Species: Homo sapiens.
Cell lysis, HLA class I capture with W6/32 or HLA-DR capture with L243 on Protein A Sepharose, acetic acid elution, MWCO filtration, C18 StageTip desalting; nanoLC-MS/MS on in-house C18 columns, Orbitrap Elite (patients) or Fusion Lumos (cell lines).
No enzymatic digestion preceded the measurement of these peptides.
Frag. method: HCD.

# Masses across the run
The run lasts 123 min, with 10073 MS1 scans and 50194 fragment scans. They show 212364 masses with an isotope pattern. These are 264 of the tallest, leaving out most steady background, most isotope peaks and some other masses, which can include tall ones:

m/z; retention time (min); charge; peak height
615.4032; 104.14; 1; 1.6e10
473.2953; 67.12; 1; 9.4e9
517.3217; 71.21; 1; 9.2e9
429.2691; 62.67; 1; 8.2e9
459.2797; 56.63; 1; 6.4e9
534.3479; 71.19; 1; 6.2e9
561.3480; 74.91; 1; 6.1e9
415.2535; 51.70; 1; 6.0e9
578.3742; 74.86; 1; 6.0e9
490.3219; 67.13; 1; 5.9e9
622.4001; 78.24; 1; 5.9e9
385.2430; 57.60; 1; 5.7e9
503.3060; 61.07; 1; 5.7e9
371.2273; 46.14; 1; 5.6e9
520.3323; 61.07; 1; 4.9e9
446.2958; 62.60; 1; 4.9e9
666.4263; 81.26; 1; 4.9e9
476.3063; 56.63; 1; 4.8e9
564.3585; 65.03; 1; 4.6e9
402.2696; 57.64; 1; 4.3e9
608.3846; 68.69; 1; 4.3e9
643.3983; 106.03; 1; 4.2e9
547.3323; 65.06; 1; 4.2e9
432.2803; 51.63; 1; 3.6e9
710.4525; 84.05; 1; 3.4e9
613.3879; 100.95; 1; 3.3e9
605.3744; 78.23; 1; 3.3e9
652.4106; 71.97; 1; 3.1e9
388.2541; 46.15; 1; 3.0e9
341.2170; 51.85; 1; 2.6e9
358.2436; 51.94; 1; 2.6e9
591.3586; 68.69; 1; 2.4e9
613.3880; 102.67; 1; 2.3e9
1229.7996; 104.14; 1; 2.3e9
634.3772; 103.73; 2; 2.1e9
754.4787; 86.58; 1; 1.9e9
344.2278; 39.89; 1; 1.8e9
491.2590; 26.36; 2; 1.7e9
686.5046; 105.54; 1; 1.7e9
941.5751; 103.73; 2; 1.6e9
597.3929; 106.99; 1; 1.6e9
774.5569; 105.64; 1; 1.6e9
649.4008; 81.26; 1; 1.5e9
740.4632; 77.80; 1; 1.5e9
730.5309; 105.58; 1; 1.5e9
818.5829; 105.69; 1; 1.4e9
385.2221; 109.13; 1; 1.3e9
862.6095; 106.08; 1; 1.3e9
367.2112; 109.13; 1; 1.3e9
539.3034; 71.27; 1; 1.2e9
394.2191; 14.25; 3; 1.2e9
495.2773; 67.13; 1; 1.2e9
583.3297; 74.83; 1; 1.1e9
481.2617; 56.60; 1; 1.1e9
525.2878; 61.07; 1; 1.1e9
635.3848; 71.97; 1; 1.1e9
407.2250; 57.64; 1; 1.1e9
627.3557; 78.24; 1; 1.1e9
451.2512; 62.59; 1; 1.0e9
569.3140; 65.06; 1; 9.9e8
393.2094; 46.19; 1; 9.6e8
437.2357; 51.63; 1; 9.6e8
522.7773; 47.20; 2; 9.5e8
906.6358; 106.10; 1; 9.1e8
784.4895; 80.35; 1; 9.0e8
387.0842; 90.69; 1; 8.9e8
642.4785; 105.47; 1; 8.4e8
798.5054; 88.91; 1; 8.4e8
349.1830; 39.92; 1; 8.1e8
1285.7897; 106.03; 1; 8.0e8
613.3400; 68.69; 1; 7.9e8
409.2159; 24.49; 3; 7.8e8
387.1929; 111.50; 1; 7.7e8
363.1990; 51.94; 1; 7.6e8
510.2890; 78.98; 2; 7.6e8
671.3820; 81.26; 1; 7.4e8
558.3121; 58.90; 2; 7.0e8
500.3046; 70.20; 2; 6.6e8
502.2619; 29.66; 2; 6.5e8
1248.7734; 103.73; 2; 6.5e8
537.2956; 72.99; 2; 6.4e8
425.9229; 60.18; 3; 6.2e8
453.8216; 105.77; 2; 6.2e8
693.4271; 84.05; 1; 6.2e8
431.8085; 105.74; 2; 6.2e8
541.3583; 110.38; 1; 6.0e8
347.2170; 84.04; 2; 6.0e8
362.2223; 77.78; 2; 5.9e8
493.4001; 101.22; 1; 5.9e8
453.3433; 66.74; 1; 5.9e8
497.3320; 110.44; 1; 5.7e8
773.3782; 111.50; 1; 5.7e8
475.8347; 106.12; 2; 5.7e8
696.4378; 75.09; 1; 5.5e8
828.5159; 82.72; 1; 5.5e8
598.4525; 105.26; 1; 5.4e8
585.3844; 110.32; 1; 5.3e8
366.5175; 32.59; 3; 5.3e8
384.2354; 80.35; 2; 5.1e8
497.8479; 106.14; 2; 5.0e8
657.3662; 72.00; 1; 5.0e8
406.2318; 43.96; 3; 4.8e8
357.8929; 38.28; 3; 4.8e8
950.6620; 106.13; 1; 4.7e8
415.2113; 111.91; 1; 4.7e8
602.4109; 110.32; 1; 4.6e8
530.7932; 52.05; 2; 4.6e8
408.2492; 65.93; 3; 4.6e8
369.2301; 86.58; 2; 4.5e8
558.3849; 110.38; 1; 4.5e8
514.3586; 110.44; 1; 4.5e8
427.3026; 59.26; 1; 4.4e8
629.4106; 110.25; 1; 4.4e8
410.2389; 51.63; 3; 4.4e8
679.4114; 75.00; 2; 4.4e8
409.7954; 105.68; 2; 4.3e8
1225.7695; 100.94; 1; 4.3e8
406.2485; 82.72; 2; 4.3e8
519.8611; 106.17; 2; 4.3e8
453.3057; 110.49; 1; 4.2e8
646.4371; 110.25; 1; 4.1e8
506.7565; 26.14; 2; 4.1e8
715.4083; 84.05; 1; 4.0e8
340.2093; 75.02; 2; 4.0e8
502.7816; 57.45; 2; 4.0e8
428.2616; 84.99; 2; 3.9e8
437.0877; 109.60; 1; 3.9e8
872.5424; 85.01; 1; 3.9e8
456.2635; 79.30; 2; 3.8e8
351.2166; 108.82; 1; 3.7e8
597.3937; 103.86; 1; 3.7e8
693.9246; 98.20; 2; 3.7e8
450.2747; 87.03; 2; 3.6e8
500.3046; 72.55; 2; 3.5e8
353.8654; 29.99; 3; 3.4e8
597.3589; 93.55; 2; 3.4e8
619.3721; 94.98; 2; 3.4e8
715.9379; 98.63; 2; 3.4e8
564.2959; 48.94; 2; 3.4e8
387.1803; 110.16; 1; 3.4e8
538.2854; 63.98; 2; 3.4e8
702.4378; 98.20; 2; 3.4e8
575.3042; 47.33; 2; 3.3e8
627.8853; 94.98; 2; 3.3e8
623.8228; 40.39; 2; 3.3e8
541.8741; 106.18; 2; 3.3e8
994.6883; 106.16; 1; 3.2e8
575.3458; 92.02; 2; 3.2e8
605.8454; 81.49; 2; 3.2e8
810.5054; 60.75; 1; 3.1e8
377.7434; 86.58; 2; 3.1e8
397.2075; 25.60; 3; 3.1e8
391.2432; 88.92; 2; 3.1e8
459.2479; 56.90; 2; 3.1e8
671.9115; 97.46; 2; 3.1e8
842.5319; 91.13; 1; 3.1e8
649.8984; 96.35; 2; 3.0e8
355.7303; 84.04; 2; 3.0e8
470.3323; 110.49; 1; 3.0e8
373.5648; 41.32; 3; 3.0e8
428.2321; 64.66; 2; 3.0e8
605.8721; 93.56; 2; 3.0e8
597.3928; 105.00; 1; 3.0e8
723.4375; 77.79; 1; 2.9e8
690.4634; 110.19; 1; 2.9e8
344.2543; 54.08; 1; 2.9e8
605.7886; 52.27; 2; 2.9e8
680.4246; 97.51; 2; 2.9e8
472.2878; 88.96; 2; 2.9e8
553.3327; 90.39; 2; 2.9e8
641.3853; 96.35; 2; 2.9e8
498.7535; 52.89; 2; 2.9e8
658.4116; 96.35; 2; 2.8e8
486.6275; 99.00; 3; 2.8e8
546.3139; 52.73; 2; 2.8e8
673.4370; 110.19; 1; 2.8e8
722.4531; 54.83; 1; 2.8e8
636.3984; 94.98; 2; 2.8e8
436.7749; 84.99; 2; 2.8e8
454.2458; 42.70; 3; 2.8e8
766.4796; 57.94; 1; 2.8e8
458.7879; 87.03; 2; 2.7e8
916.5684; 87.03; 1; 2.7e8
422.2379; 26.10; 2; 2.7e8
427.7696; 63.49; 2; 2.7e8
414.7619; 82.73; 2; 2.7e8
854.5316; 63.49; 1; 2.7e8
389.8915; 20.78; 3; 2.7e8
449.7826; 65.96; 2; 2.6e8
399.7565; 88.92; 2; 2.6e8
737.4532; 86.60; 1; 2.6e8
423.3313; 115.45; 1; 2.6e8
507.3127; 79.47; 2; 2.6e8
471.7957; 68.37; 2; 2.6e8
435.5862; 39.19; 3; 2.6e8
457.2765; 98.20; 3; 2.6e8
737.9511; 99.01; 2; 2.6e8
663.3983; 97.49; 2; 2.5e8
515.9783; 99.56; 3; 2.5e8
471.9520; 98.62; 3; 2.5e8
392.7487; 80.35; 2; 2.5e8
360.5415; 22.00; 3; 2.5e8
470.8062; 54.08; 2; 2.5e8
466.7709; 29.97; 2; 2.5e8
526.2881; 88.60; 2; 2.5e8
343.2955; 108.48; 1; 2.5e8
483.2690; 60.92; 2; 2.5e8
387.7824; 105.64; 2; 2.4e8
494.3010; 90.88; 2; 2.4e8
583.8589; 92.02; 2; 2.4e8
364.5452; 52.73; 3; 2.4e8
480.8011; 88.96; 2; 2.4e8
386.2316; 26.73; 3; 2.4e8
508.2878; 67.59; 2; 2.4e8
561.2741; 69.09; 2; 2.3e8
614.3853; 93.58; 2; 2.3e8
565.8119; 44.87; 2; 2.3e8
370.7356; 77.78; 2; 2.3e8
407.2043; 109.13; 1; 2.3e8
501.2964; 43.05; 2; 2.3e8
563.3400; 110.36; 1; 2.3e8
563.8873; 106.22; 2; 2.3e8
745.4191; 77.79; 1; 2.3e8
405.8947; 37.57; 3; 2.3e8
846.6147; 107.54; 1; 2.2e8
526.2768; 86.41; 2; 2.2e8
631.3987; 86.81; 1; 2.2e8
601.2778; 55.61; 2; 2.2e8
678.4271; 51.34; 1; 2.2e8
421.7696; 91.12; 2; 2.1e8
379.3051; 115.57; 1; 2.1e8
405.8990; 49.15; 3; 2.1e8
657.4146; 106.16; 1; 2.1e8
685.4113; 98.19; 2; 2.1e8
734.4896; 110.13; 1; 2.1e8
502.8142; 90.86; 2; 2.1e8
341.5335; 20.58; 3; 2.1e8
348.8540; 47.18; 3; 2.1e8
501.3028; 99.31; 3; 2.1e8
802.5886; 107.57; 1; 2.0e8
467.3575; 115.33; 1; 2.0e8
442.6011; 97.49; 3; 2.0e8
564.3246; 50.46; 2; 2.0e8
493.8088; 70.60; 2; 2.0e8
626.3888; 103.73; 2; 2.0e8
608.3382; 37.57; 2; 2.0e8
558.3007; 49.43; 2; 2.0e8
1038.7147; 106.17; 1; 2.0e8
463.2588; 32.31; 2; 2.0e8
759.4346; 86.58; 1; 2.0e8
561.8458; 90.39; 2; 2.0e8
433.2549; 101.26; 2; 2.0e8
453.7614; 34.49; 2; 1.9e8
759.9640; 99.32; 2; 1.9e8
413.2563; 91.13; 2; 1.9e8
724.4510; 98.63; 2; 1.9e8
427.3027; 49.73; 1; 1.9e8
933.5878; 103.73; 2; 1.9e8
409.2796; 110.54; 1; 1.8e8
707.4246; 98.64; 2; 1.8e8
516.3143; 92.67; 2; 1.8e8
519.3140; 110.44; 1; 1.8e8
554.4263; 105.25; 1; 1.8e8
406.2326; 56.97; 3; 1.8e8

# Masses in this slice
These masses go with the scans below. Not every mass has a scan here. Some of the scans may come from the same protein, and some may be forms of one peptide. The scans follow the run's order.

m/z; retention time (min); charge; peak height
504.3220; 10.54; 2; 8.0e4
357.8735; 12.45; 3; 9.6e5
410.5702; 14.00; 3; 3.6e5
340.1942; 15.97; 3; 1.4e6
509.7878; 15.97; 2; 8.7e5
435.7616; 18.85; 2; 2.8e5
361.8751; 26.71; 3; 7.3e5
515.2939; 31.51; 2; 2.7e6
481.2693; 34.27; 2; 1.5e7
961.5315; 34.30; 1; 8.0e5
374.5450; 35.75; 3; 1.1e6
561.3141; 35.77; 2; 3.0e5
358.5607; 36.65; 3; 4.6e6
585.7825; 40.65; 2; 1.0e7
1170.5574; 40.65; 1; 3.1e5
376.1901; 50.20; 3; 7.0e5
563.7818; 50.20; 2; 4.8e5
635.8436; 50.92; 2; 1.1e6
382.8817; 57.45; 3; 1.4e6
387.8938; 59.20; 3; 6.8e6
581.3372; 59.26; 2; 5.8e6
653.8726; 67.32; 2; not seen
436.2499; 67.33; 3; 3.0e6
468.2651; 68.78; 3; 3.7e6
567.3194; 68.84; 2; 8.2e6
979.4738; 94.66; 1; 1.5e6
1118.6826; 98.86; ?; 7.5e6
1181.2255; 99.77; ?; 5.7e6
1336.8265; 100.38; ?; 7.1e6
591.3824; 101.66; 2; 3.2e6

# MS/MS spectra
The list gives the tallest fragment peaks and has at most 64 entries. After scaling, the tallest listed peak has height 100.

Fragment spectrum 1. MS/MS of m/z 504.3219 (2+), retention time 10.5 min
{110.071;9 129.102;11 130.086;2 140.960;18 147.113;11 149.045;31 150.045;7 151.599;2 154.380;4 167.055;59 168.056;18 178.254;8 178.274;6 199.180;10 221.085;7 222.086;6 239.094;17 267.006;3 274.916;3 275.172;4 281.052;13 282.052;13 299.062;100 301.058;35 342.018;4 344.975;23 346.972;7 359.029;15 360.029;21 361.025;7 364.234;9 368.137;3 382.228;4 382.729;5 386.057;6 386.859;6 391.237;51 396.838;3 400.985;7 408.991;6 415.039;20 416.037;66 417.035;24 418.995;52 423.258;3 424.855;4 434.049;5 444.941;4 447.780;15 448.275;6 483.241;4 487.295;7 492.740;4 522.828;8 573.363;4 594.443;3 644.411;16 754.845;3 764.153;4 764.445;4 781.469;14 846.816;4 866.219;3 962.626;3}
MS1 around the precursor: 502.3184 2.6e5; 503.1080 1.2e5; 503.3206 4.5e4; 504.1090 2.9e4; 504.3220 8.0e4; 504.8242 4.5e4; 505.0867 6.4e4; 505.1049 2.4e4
Peak assignments: 110.071 Imm-H, 129.102 y1-H2O, 130.086 y1-NH3, 147.113 y1, 199.180 a2, 275.172 y2, 364.234 b3, 382.729 y7-NH3++, 391.237 y7++, 447.780 y8++, 644.411 y6, 764.445 y7-NH3, 781.469 y7
ID: ILHAKVAQK
Posterior probability: 0.95
Also possible: nothing close

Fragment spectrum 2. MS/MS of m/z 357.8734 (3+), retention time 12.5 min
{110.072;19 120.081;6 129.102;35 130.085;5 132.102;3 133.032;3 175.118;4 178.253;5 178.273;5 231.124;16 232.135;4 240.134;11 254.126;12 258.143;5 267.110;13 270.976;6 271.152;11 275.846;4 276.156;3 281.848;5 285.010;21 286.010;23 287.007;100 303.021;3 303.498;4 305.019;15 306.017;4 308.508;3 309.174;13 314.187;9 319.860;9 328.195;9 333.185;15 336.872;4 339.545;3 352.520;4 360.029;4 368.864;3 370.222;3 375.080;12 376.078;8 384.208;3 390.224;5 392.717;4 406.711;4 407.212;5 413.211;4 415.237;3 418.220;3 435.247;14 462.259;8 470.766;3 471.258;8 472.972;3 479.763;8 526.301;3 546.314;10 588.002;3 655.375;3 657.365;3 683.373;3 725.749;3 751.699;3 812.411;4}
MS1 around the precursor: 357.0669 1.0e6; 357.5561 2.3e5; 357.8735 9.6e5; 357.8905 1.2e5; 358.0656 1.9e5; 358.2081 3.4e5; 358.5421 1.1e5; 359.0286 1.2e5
Peak assignments: 110.072 Imm-H, 120.081 Imm-F, 132.102 y1, 254.126 b2-NH3, 271.152 b2, 319.860 y7+++, 333.185 b5-H2O++, 390.224 a3, 392.717 y6-NH3++, 406.711 b6++, 418.220 b3, 526.301 y4, 546.314 b4, 655.375 a5, 683.373 b5, 812.411 b6
ID: NRFKHEKI
Posterior probability: 0.99
Also possible: nothing close

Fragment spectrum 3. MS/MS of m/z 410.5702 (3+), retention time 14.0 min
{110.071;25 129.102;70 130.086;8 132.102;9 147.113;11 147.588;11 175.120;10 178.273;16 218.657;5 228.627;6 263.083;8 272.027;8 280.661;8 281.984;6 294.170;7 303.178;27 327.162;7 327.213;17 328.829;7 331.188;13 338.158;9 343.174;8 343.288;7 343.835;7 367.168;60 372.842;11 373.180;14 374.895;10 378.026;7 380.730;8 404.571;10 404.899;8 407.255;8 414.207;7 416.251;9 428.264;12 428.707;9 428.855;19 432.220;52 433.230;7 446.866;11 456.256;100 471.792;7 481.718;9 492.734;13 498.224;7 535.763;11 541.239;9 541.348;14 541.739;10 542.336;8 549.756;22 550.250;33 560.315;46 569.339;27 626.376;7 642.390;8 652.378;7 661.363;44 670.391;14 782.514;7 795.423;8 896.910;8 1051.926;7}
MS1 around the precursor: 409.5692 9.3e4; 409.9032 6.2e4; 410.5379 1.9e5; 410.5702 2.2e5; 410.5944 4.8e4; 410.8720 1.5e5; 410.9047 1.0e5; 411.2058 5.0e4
Peak assignments: 175.120 y1, 280.661 y4++, 303.178 y2, 327.213 b3, 331.188 y5++, 404.571 precursor-H2O+++, 404.899 precursor-NH3+++, 414.207 y3-H2O, 428.264 a4, 432.220 y3, 456.256 b4, 541.348 a5, 560.315 y4, 569.339 b5, 642.390 a6, 652.378 b6-H2O, 661.363 y5, 670.391 b6
ID: RVAEITKEQR
Posterior probability: 0.99
Also possible: nothing close

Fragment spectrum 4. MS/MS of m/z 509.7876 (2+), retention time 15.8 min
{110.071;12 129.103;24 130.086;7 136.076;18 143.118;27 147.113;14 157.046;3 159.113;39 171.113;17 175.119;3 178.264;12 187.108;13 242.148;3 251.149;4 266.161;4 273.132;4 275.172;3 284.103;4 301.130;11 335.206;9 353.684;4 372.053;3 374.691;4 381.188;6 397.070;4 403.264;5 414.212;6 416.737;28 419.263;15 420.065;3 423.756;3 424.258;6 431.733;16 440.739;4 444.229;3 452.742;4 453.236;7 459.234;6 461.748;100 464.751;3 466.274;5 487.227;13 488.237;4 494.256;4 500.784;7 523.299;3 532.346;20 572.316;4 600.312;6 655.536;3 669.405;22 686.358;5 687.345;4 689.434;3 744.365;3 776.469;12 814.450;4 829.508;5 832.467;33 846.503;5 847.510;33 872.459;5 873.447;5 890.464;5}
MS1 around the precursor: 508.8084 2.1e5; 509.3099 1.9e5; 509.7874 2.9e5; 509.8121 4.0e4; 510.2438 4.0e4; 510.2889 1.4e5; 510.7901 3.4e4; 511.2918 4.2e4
Peak assignments: 110.071 Imm-H, 129.103 y1-H2O, 130.086 y1-NH3, 136.076 Imm-Y, 147.113 y1, 159.113 a2, 187.108 b2, 251.149 HI internal, 301.130 YH internal, 335.206 y6++, 414.212 YHI internal, 416.737 y7++, 419.263 y4, 459.234 a4, 466.274 y8++, 487.227 b4, 500.784 precursor-H2O++, 532.346 y5, 572.316 a5, 600.312 b5, 669.405 y6, 687.345 b6, 744.365 b7, 814.450 y7-H2O, 832.467 y7, 872.459 b8
ID: SVYHISGKK
Posterior probability: 0.99
Also possible: nothing close

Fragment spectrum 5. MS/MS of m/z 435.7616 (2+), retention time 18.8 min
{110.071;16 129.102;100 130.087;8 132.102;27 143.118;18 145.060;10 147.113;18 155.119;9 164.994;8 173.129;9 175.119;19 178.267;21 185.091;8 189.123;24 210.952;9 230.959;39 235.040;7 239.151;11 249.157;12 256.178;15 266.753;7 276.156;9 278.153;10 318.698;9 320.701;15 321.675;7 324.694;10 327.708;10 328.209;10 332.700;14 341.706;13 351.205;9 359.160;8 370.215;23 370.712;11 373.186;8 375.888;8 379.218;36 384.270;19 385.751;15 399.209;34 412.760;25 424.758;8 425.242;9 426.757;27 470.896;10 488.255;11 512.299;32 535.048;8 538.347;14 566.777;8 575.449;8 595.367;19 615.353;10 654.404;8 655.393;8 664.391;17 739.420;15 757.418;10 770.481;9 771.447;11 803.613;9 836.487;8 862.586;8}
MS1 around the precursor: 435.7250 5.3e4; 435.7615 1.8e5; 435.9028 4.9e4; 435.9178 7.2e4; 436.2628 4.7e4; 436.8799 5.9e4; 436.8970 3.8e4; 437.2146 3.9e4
Peak assignments: 132.102 y1, 189.123 y2, 239.151 b2-NH3, 256.178 b2, 276.156 y3, 332.700 b7-H2O++, 341.706 b7++, 370.215 b8++, 384.270 b3, 426.757 precursor-H2O++, 538.347 b5, 595.367 b6, 615.353 y7, 664.391 b7-H2O, 739.420 b8, 771.447 y8
ID: VRKPGGSGL
Posterior probability: 0.99
Also possible: nothing close

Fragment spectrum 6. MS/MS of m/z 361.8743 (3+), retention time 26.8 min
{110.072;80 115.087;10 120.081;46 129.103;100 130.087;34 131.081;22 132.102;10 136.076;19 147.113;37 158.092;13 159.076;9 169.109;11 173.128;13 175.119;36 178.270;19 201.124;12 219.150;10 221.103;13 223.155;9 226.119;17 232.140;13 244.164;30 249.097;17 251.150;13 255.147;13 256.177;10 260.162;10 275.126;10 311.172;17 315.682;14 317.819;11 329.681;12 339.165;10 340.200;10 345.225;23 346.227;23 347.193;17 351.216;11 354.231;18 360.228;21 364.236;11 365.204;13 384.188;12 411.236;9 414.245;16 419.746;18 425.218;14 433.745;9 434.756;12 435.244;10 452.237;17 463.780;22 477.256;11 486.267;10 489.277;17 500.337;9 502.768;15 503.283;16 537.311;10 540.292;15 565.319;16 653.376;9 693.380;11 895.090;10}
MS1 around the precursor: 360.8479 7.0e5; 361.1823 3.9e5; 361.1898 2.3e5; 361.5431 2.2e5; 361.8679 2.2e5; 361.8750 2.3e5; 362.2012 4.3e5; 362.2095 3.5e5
Peak assignments: 110.072 Imm-H, 129.103 y1-H2O, 130.087 y1-NH3, 147.113 y1, 347.193 b6++, 365.204 b3, 452.237 b4, 565.319 b5, 693.380 b6
ID: RAHSIQIMK
Posterior probability: 0.99
Also possible: nothing close

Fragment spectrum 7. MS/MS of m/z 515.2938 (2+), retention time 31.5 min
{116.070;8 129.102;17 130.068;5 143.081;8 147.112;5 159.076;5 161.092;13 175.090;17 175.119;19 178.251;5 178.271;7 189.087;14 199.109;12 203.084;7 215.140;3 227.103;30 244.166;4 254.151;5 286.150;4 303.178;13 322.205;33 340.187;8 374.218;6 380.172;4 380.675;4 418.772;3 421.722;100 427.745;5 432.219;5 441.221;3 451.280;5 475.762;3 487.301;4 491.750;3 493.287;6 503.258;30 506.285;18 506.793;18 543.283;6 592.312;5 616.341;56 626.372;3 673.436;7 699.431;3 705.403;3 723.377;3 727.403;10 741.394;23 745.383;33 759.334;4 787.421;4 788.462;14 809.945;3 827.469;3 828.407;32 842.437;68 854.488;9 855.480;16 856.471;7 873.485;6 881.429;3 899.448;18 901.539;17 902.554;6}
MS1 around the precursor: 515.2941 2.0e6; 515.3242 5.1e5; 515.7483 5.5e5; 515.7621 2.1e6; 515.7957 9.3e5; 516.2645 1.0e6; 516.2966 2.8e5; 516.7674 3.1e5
Peak assignments: 175.119 y1, 286.150 y2-NH3, 303.178 y2, 374.218 y3, 487.301 y4, 506.285 precursor-H2O++, 543.283 b4, 616.341 y5, 727.403 b6, 745.383 y6, 827.469 a7, 855.480 b7
ID: KREELAQR
Posterior probability: 0.95
Also possible: nothing close

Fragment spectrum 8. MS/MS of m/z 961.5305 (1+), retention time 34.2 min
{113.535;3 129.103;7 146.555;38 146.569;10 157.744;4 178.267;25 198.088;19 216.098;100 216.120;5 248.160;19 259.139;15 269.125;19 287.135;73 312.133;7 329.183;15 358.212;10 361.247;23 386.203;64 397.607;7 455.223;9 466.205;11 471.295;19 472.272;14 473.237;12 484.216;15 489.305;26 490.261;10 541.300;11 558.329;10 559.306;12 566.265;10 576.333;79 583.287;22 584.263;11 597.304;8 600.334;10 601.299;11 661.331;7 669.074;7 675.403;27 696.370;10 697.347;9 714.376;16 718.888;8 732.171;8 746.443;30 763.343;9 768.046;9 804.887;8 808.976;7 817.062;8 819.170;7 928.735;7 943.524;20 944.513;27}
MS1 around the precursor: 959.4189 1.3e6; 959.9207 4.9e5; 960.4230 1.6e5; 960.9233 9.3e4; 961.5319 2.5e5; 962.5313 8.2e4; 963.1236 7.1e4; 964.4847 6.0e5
Peak assignments: 129.103 y1-H2O, 216.098 b2, 248.160 y2, 259.139 a3, 287.135 b3, 329.183 SQL internal, 361.247 y3, 386.203 b4, 455.223 b5-H2O, 471.295 y4-H2O, 472.272 y4-NH3, 473.237 b5, 489.305 y4, 558.329 y5-H2O, 559.306 y5-NH3, 576.333 y5, 583.287 b6-H2O, 584.263 b6-NH3, 601.299 b6, 675.403 y6, 696.370 b7-H2O, 697.347 b7-NH3, 714.376 b7, 746.443 y7, 943.524 precursor-H2O, 944.513 precursor-NH3
ID: NTAVSQLTK
Posterior probability: 0.99
Also possible: nothing close

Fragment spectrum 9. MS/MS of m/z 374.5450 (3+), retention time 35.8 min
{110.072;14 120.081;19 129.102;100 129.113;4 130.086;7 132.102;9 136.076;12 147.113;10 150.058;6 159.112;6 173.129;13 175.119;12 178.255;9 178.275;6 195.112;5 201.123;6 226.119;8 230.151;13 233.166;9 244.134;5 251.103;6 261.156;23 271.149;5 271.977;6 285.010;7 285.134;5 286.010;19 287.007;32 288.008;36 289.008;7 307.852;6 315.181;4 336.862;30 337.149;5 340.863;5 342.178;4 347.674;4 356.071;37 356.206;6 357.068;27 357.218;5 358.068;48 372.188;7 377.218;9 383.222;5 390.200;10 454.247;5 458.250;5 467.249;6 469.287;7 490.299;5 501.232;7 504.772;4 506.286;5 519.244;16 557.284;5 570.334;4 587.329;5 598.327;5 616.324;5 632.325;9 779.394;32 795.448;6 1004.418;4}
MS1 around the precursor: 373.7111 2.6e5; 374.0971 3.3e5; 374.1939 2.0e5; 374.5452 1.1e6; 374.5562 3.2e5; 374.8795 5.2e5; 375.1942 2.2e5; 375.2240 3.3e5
Peak assignments: 120.081 Imm-F, 129.102 y1-H2O, 130.086 y1-NH3, 147.113 y1, 261.156 y2, 372.188 y3-H2O, 377.218 TKF internal, 390.200 y3, 454.247 y7++, 490.299 b4, 501.232 y4-H2O, 504.772 y8++, 519.244 y4, 632.325 y5, 779.394 y6
ID: ITKFIEENK
Posterior probability: 0.99
Also possible: nothing close

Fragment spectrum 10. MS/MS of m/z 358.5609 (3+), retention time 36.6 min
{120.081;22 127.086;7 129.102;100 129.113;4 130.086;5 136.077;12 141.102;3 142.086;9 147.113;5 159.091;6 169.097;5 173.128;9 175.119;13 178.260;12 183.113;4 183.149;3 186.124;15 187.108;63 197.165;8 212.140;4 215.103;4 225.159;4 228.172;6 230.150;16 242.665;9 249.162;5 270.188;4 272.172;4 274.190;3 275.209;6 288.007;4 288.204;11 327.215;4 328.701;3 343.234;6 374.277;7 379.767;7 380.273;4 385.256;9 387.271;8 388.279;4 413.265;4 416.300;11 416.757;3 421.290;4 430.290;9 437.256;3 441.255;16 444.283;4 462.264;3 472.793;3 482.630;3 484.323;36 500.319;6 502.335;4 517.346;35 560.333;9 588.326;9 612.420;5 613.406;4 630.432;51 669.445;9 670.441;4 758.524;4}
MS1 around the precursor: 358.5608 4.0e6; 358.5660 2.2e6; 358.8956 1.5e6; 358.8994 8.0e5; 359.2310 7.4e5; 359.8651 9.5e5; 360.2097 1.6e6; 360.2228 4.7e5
Peak assignments: 129.113 Imm-R, 175.119 y1, 187.108 a2, 215.103 b2, 288.204 y2, 343.234 TKI internal, 379.767 y6++, 416.300 y3, 421.290 y7-H2O++, 430.290 y7++, 444.283 TKIT internal, 500.319 y4-NH3, 517.346 y4, 612.420 y5-H2O, 613.406 y5-NH3, 630.432 y5, 758.524 y6
ID: DVTKITKLR
Posterior probability: 0.99
Also possible: nothing close

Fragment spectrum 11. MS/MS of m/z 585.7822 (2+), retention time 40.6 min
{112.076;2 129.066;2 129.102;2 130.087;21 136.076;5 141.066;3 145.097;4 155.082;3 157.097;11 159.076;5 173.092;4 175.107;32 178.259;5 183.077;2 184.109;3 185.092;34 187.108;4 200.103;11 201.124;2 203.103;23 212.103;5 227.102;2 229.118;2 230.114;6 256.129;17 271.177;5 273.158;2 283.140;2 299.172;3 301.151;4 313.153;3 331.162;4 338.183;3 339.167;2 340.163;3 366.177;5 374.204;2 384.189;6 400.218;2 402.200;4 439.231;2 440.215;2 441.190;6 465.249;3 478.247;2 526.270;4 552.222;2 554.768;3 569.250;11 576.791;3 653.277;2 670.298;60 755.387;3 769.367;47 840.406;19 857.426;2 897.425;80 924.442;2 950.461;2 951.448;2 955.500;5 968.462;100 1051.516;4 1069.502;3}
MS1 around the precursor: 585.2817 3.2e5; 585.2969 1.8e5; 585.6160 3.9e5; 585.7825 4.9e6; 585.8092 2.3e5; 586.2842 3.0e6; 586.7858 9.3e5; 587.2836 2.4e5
Peak assignments: 129.066 AG internal, 136.076 Imm-Y, 145.097 TA-CO internal, 155.082 TA-H2O internal, 173.092 TA internal, 175.107 a2, 185.092 b2-H2O, 200.103 AGA internal, 201.124 VT internal, 203.103 b2, 212.103 TQ-H2O internal, 230.114 TQ internal, 256.129 b3-H2O, 299.172 AGAV internal, 301.151 TAGA internal, 313.153 b4-H2O, 331.162 b4, 338.183 y2, 374.204 a5, 384.189 b5-H2O, 400.218 AVTQ internal, 402.200 b5, 440.215 y8-H2O++, 441.190 y3, 552.222 y4-NH3, 569.250 y4, 653.277 y5-NH3, 670.298 y5, 769.367 y6, 840.406 y7, 897.425 y8, 950.461 y9-H2O, 968.462 y9, 1069.502 y10
ID: TTAGAVTQCYR
Posterior probability: 0.99
Also possible: nothing close

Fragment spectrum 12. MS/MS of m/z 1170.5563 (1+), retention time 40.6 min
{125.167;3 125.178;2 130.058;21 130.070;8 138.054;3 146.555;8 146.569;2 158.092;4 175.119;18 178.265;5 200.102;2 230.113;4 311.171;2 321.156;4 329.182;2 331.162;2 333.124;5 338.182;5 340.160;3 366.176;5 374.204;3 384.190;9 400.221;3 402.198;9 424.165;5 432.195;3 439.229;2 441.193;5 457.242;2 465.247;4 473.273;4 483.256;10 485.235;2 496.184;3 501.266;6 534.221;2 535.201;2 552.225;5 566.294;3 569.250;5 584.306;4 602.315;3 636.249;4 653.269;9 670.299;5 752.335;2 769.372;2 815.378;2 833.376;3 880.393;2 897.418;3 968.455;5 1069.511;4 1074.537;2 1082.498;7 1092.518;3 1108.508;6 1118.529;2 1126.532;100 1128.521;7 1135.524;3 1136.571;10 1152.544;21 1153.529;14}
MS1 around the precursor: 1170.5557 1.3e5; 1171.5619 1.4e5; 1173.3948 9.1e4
The same neutral mass as scan 11, at another charge and at about the same time. The peaks in common include that scan's y2, y3, y4, y5, y6, y8, y9 and y10.
Peak assignments: 175.119 y1, 200.102 AGA internal, 230.113 TAG internal, 311.171 VTQ-H2O internal, 329.182 VTQ internal, 331.162 b4, 333.124 TQC internal, 338.182 y2, 374.204 a5, 384.190 b5-H2O, 400.221 AVTQ internal, 402.198 b5, 432.195 VTQC internal, 441.193 y3, 473.273 a6, 483.256 b6-H2O, 496.184 TQCY internal, 501.266 b6, 569.250 y4, 584.306 b7-H2O, 602.315 b7, 653.269 y5-NH3, 670.299 y5, 752.335 y6-NH3, 769.372 y6, 815.378 b9-H2O, 833.376 b9, 880.393 y8-NH3, 897.418 y8, 968.455 y9, 1069.511 y10, 1152.544 precursor-H2O, 1153.529 precursor-NH3
ID: TTAGAVTQCYR
Posterior probability: 0.99
Also possible: nothing close

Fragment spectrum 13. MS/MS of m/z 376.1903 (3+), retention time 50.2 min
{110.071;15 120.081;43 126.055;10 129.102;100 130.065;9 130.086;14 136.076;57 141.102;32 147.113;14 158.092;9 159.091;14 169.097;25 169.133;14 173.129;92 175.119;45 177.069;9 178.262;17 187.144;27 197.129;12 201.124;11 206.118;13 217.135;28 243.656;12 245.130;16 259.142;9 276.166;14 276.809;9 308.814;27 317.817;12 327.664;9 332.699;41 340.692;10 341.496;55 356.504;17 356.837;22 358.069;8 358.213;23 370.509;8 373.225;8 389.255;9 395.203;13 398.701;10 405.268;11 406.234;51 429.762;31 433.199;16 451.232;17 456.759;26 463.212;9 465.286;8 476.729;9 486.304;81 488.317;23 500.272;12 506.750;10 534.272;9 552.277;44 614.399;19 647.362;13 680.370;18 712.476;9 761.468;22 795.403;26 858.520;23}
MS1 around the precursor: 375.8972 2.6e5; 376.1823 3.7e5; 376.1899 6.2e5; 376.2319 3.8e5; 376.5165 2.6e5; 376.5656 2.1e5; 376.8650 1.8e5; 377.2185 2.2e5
Peak assignments: 120.081 Imm-F, 158.092 y1-NH3, 173.129 a2, 175.119 y1, 201.124 b2, 340.692 y5++, 370.509 precursor-NH3+++, 451.232 y3, 476.729 b8++, 534.272 y4-H2O, 552.277 y4, 680.370 y5, 795.403 y6
ID: SLMDKTFER
Posterior probability: 0.99
Also possible: nothing close

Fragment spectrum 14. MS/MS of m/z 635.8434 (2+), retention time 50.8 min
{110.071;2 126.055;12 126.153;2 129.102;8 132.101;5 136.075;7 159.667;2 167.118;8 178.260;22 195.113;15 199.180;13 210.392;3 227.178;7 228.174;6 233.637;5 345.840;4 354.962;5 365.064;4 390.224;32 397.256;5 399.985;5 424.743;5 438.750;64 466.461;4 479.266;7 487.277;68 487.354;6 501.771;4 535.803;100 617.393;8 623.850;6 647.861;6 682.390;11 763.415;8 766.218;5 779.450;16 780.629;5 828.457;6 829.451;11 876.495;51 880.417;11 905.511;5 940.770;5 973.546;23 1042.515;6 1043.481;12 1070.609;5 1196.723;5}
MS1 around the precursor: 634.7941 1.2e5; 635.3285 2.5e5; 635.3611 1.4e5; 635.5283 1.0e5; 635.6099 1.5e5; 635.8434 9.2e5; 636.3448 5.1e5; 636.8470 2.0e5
Peak assignments: 132.101 y1, 167.118 PP-CO internal, 195.113 PP internal, 390.224 y7++, 438.750 y8++, 487.277 y9++, 535.803 y10++, 682.390 y6, 876.495 y8, 973.546 y9, 1070.609 y10
ID: AEPPPPPEPARI
Posterior probability: 0.98
Also possible: nothing close

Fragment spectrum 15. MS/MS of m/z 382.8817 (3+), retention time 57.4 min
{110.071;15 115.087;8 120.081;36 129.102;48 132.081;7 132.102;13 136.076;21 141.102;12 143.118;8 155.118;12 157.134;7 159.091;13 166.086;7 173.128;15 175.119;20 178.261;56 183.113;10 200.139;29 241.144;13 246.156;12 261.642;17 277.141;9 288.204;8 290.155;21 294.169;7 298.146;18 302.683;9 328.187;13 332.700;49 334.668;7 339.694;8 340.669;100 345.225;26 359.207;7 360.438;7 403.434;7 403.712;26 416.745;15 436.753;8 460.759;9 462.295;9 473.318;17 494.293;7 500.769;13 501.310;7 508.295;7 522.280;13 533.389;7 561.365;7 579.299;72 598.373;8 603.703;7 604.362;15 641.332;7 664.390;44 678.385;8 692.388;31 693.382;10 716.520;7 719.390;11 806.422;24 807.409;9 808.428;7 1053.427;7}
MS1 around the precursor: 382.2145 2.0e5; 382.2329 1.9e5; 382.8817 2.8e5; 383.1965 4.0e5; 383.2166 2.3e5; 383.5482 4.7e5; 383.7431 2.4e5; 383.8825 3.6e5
Peak assignments: 175.119 y1, 200.139 a2, 246.156 y2, 294.169 y5-NH3++, 302.683 y5++, 345.225 y3, 403.712 y7++, 473.318 y4, 604.362 y5, 719.390 y6, 806.422 y7
ID: NIISDMKVAR
Posterior probability: 0.99
Also possible: nothing close

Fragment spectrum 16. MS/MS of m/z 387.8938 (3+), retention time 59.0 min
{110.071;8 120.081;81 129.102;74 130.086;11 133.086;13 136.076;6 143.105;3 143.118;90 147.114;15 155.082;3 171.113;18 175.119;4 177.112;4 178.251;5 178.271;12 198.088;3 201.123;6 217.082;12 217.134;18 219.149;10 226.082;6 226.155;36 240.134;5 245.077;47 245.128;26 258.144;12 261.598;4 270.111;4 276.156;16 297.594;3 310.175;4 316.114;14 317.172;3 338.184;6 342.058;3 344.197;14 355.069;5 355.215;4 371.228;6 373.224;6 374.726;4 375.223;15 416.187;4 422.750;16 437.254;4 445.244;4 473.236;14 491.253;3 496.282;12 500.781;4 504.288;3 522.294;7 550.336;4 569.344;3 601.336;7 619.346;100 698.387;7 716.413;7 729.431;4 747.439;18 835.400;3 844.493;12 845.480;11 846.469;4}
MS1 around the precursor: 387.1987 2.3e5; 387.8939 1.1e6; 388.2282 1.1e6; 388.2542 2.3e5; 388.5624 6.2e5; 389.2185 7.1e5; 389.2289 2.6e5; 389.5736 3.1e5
Peak assignments: 120.081 Imm-F, 129.102 y1-H2O, 130.086 y1-NH3, 143.118 a2, 147.114 y1, 171.113 b2, 217.134 FP-CO internal, 226.155 PK internal, 245.128 FP internal, 258.144 y2-H2O, 276.156 y2, 310.175 y5++, 344.197 VFP internal, 373.224 FPK internal, 375.223 y3, 422.750 y7++, 473.236 PFVE internal, 496.282 y8++, 504.288 y4-H2O, 522.294 y4, 569.344 PKPFV internal, 601.336 y5-H2O, 619.346 y5, 698.387 PKPFVE internal, 729.431 y6-H2O, 747.439 y6, 844.493 y7
ID: AVFPKPFVEK
Posterior probability: 0.99
Also possible: nothing close

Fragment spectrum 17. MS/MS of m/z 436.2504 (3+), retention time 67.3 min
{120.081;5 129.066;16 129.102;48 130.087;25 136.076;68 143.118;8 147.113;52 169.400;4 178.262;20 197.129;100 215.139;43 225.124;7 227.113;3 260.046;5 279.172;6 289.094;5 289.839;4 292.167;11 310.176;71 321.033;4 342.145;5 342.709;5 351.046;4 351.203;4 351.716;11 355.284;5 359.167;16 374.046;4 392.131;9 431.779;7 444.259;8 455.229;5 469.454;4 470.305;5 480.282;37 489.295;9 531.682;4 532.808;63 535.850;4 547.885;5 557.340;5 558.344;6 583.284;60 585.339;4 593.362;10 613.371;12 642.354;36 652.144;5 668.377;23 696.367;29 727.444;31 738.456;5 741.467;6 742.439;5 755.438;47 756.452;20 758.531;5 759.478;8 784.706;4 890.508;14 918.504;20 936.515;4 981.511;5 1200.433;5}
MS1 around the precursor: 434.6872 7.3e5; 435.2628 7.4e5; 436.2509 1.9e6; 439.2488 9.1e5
Peak assignments: 129.102 y1-H2O, 130.087 y1-NH3, 136.076 Imm-Y, 147.113 y1, 215.139 a2, 225.124 b2-H2O, 292.167 y2-H2O, 310.176 y2, 359.167 SDR internal, 431.779 y7++, 480.282 y4, 489.295 y8++, 532.808 y9++, 583.284 b5-H2O, 593.362 y5, 696.367 b6-H2O
ID: EISDRLIGIYK
Posterior probability: 0.99
Also possible: nothing close

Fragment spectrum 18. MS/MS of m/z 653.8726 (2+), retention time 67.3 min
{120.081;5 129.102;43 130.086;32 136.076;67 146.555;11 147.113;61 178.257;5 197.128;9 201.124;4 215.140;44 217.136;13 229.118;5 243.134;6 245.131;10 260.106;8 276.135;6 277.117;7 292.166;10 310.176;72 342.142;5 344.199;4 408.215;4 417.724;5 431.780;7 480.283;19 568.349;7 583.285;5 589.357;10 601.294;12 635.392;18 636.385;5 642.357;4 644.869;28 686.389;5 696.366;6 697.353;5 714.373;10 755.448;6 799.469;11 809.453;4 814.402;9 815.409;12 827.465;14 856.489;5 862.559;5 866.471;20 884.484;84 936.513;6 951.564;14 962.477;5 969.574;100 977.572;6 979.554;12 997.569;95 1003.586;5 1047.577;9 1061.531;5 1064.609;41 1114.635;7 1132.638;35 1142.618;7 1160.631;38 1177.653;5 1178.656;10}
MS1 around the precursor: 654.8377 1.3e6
Same neutral mass as scan 17, in a different charge state and at about the same time. Shared peaks include scan 17's y1, y2, y4 and y7++.
Peak assignments: 129.102 y1-H2O, 130.086 y1-NH3, 136.076 Imm-Y, 147.113 y1, 201.124 IS internal, 215.140 a2, 243.134 b2, 292.166 y2-H2O, 310.176 y2, 431.780 y7++, 480.283 y4, 583.285 b5-H2O, 589.357 y10++, 601.294 b5, 644.869 precursor-H2O++, 696.366 b6-H2O, 697.353 b6-NH3, 714.373 b6, 799.469 a7, 809.453 b7-H2O, 827.465 b7, 856.489 a8, 862.559 y7, 866.471 b8-H2O, 884.484 b8, 969.574 a9, 977.572 y8, 979.554 b9-H2O, 997.569 b9, 1047.577 y9-NH3, 1064.609 y9, 1132.638 a10, 1142.618 b10-H2O, 1160.631 b10
ID: EISDRLIGIYK
Posterior probability: 0.99
Also possible: nothing close

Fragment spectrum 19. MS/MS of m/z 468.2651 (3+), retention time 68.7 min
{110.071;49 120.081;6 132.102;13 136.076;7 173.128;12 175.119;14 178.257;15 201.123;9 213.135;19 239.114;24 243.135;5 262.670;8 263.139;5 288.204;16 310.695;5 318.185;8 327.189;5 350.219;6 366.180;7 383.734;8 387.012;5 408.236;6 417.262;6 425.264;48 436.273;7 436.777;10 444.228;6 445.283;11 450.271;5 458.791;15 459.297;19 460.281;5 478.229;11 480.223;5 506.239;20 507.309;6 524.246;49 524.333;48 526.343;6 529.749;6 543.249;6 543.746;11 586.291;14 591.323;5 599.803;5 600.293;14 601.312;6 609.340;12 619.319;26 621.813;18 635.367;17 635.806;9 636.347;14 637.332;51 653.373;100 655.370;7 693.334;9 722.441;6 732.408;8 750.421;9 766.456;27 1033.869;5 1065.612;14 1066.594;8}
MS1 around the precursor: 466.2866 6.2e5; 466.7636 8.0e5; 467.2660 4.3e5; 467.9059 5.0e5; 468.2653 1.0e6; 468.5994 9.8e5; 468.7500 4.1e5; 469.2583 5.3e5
Peak assignments: 110.071 Imm-H, 173.128 TV-CO internal, 175.119 y1, 201.123 TV internal, 213.135 y3++, 239.114 b2, 243.135 EL internal, 262.670 y4++, 288.204 y2, 318.185 y5-H2O++, 327.189 y5++, 350.219 VHL internal, 366.180 EVH internal, 383.734 y6++, 408.236 y3-NH3, 425.264 y3, 506.239 b5-H2O, 507.309 y4-NH3, 524.246 b5, 524.333 y4, 609.340 a6, 619.319 b6-H2O, 635.367 y5-H2O, 636.347 y5-NH3, 637.332 b6, 653.373 y5, 732.408 b7-H2O, 750.421 b7, 766.456 y6, 1065.612 y9
ID: HTVGELIEVHLR
Posterior probability: 0.99
Also possible: nothing close

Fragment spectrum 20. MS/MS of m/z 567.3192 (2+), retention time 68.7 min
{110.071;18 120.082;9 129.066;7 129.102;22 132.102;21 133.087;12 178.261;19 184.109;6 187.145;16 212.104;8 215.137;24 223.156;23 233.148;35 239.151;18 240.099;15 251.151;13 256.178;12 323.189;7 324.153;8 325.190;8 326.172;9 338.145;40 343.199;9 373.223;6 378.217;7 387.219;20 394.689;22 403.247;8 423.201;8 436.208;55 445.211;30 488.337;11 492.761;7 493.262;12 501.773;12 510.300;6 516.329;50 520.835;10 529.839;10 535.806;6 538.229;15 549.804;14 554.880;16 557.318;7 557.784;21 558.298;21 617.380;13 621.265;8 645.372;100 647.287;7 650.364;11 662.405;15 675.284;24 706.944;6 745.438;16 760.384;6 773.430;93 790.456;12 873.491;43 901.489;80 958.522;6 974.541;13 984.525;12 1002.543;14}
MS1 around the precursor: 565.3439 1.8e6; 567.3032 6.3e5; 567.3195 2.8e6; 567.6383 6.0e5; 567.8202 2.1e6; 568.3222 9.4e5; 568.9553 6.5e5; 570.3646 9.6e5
Peak assignments: 120.082 Imm-F, 132.102 y1, 215.137 y2-H2O, 233.148 y2, 239.151 b2-NH3, 256.178 b2, 323.189 b5++, 343.199 y3-H2O, 378.217 b6-H2O++, 387.219 b6++, 403.247 b3, 488.337 a4, 493.262 b8-NH3++, 501.773 b8++, 516.329 b4, 617.380 a5, 645.372 b5, 745.438 a6, 773.430 b6, 873.491 a7, 901.489 b7, 974.541 a8, 984.525 b8-H2O, 1002.543 b8
ID: VRFLEQQTL
Posterior probability: 0.99
Also possible: nothing close

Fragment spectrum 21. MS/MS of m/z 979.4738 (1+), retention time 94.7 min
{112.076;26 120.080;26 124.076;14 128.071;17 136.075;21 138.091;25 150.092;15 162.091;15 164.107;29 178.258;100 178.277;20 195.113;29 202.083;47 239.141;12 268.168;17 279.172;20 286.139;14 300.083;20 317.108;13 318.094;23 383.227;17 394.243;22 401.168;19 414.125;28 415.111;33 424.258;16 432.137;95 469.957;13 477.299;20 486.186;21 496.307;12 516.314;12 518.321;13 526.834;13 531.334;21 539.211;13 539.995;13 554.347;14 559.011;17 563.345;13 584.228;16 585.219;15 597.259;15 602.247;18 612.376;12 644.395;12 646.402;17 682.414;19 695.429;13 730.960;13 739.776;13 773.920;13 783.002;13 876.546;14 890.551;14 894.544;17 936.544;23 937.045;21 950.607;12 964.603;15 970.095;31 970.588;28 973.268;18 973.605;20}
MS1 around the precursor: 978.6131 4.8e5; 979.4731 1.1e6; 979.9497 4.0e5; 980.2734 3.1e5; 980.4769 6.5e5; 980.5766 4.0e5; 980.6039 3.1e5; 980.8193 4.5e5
Peak assignments: 120.080 Imm-F, 202.083 b2, 279.172 y2, 286.139 DIG internal, 300.083 SDD-H2O internal, 317.108 b3, 318.094 SDD internal, 401.168 DDIG internal, 414.125 b4-H2O, 415.111 b4-NH3, 432.137 b4, 584.228 b6-H2O, 585.219 b6-NH3, 602.247 b6
ID: NSDDIGVFL
Posterior probability: 0.99
Also possible: nothing close

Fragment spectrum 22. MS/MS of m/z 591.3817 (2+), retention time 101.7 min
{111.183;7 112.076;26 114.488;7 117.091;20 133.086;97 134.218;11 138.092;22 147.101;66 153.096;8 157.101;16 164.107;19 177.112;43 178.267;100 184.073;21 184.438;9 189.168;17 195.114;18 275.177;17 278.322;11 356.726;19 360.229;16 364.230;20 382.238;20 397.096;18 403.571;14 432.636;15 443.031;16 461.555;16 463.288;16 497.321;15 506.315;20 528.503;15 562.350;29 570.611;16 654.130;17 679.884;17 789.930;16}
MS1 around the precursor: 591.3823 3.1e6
Peak assignments: none
ID: no reliable match

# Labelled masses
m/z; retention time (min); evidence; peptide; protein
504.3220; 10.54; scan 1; ILHAKVAQK; RBPJ (or a close relative)
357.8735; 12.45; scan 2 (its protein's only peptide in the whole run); NRFKHEKI; MYO9A (rests on one peptide)
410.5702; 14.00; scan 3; RVAEITKEQR; LRCH3
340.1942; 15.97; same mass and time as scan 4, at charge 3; SVYHISGKK; SMC4
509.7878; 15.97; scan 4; SVYHISGKK; SMC4
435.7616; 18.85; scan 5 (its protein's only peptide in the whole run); VRKPGGSGL; ATXN2 (rests on one peptide)
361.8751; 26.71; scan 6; RAHSIQIMK; RPL18A
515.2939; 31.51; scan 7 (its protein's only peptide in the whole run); KREELAQR; MAP7 (rests on one peptide)
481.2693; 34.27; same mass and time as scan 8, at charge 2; NTAVSQLTK; SMC4
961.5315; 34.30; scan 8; NTAVSQLTK; SMC4
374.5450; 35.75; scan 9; ITKFIEENK; SMC4
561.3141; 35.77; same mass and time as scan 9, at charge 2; ITKFIEENK; SMC4
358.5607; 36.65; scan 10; DVTKITKLR; KNSTRN
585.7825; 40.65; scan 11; TTAGAVTQCYR; RPL18A
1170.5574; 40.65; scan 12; TTAGAVTQCYR; RPL18A
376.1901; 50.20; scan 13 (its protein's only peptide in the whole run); SLMDKTFER; MRPS27 (rests on one peptide)
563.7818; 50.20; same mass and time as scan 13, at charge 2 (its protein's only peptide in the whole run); SLMDKTFER; MRPS27 (rests on one peptide)
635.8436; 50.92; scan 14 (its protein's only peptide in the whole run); AEPPPPPEPARI; CD99L2 (rests on one peptide)
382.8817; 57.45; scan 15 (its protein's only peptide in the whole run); NIISDMKVAR; MRPS31 (rests on one peptide)
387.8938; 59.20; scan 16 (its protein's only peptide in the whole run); AVFPKPFVEK; PPIP5K1 (rests on one peptide)
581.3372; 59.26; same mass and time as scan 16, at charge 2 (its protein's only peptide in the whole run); AVFPKPFVEK; PPIP5K1 (rests on one peptide)
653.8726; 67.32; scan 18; EISDRLIGIYK; SMC4
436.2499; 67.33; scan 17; EISDRLIGIYK; SMC4
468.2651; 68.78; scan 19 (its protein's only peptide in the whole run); HTVGELIEVHLR; MAD1L1 (rests on one peptide)
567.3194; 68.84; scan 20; VRFLEQQTL; KNSTRN
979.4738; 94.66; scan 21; NSDDIGVFL; RBPJ
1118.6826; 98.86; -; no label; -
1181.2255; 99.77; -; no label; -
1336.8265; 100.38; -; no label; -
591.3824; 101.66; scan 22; no label; -

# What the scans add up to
- Scans 1 and 21: 2 peptides of Recombining binding protein suppressor of hairless (RBPJ, Q06330). These scans cover residues 50-58 and 149-157 of its 500 residues. 1 of the peptides could also come from a close relative.
- Scans 4, 8, 9, 17 and 18: 4 peptides of Structural maintenance of chromosomes protein 4 (SMC4, Q9NTJ3). These scans cover residues 195-203, 379-387, 514-522 and 1257-1267 of its 1288 residues.
- Scans 6, 11 and 12: 2 peptides of Large ribosomal subunit protein eL20 (RPL18A, Q02543). These scans cover residues 101-111 and 120-128 of its 176 residues.
- Scans 10 and 20: 2 peptides of Small kinetochore-associated protein (KNSTRN, Q9Y448). These scans cover residues 134-142 and 287-295 of its 316 residues.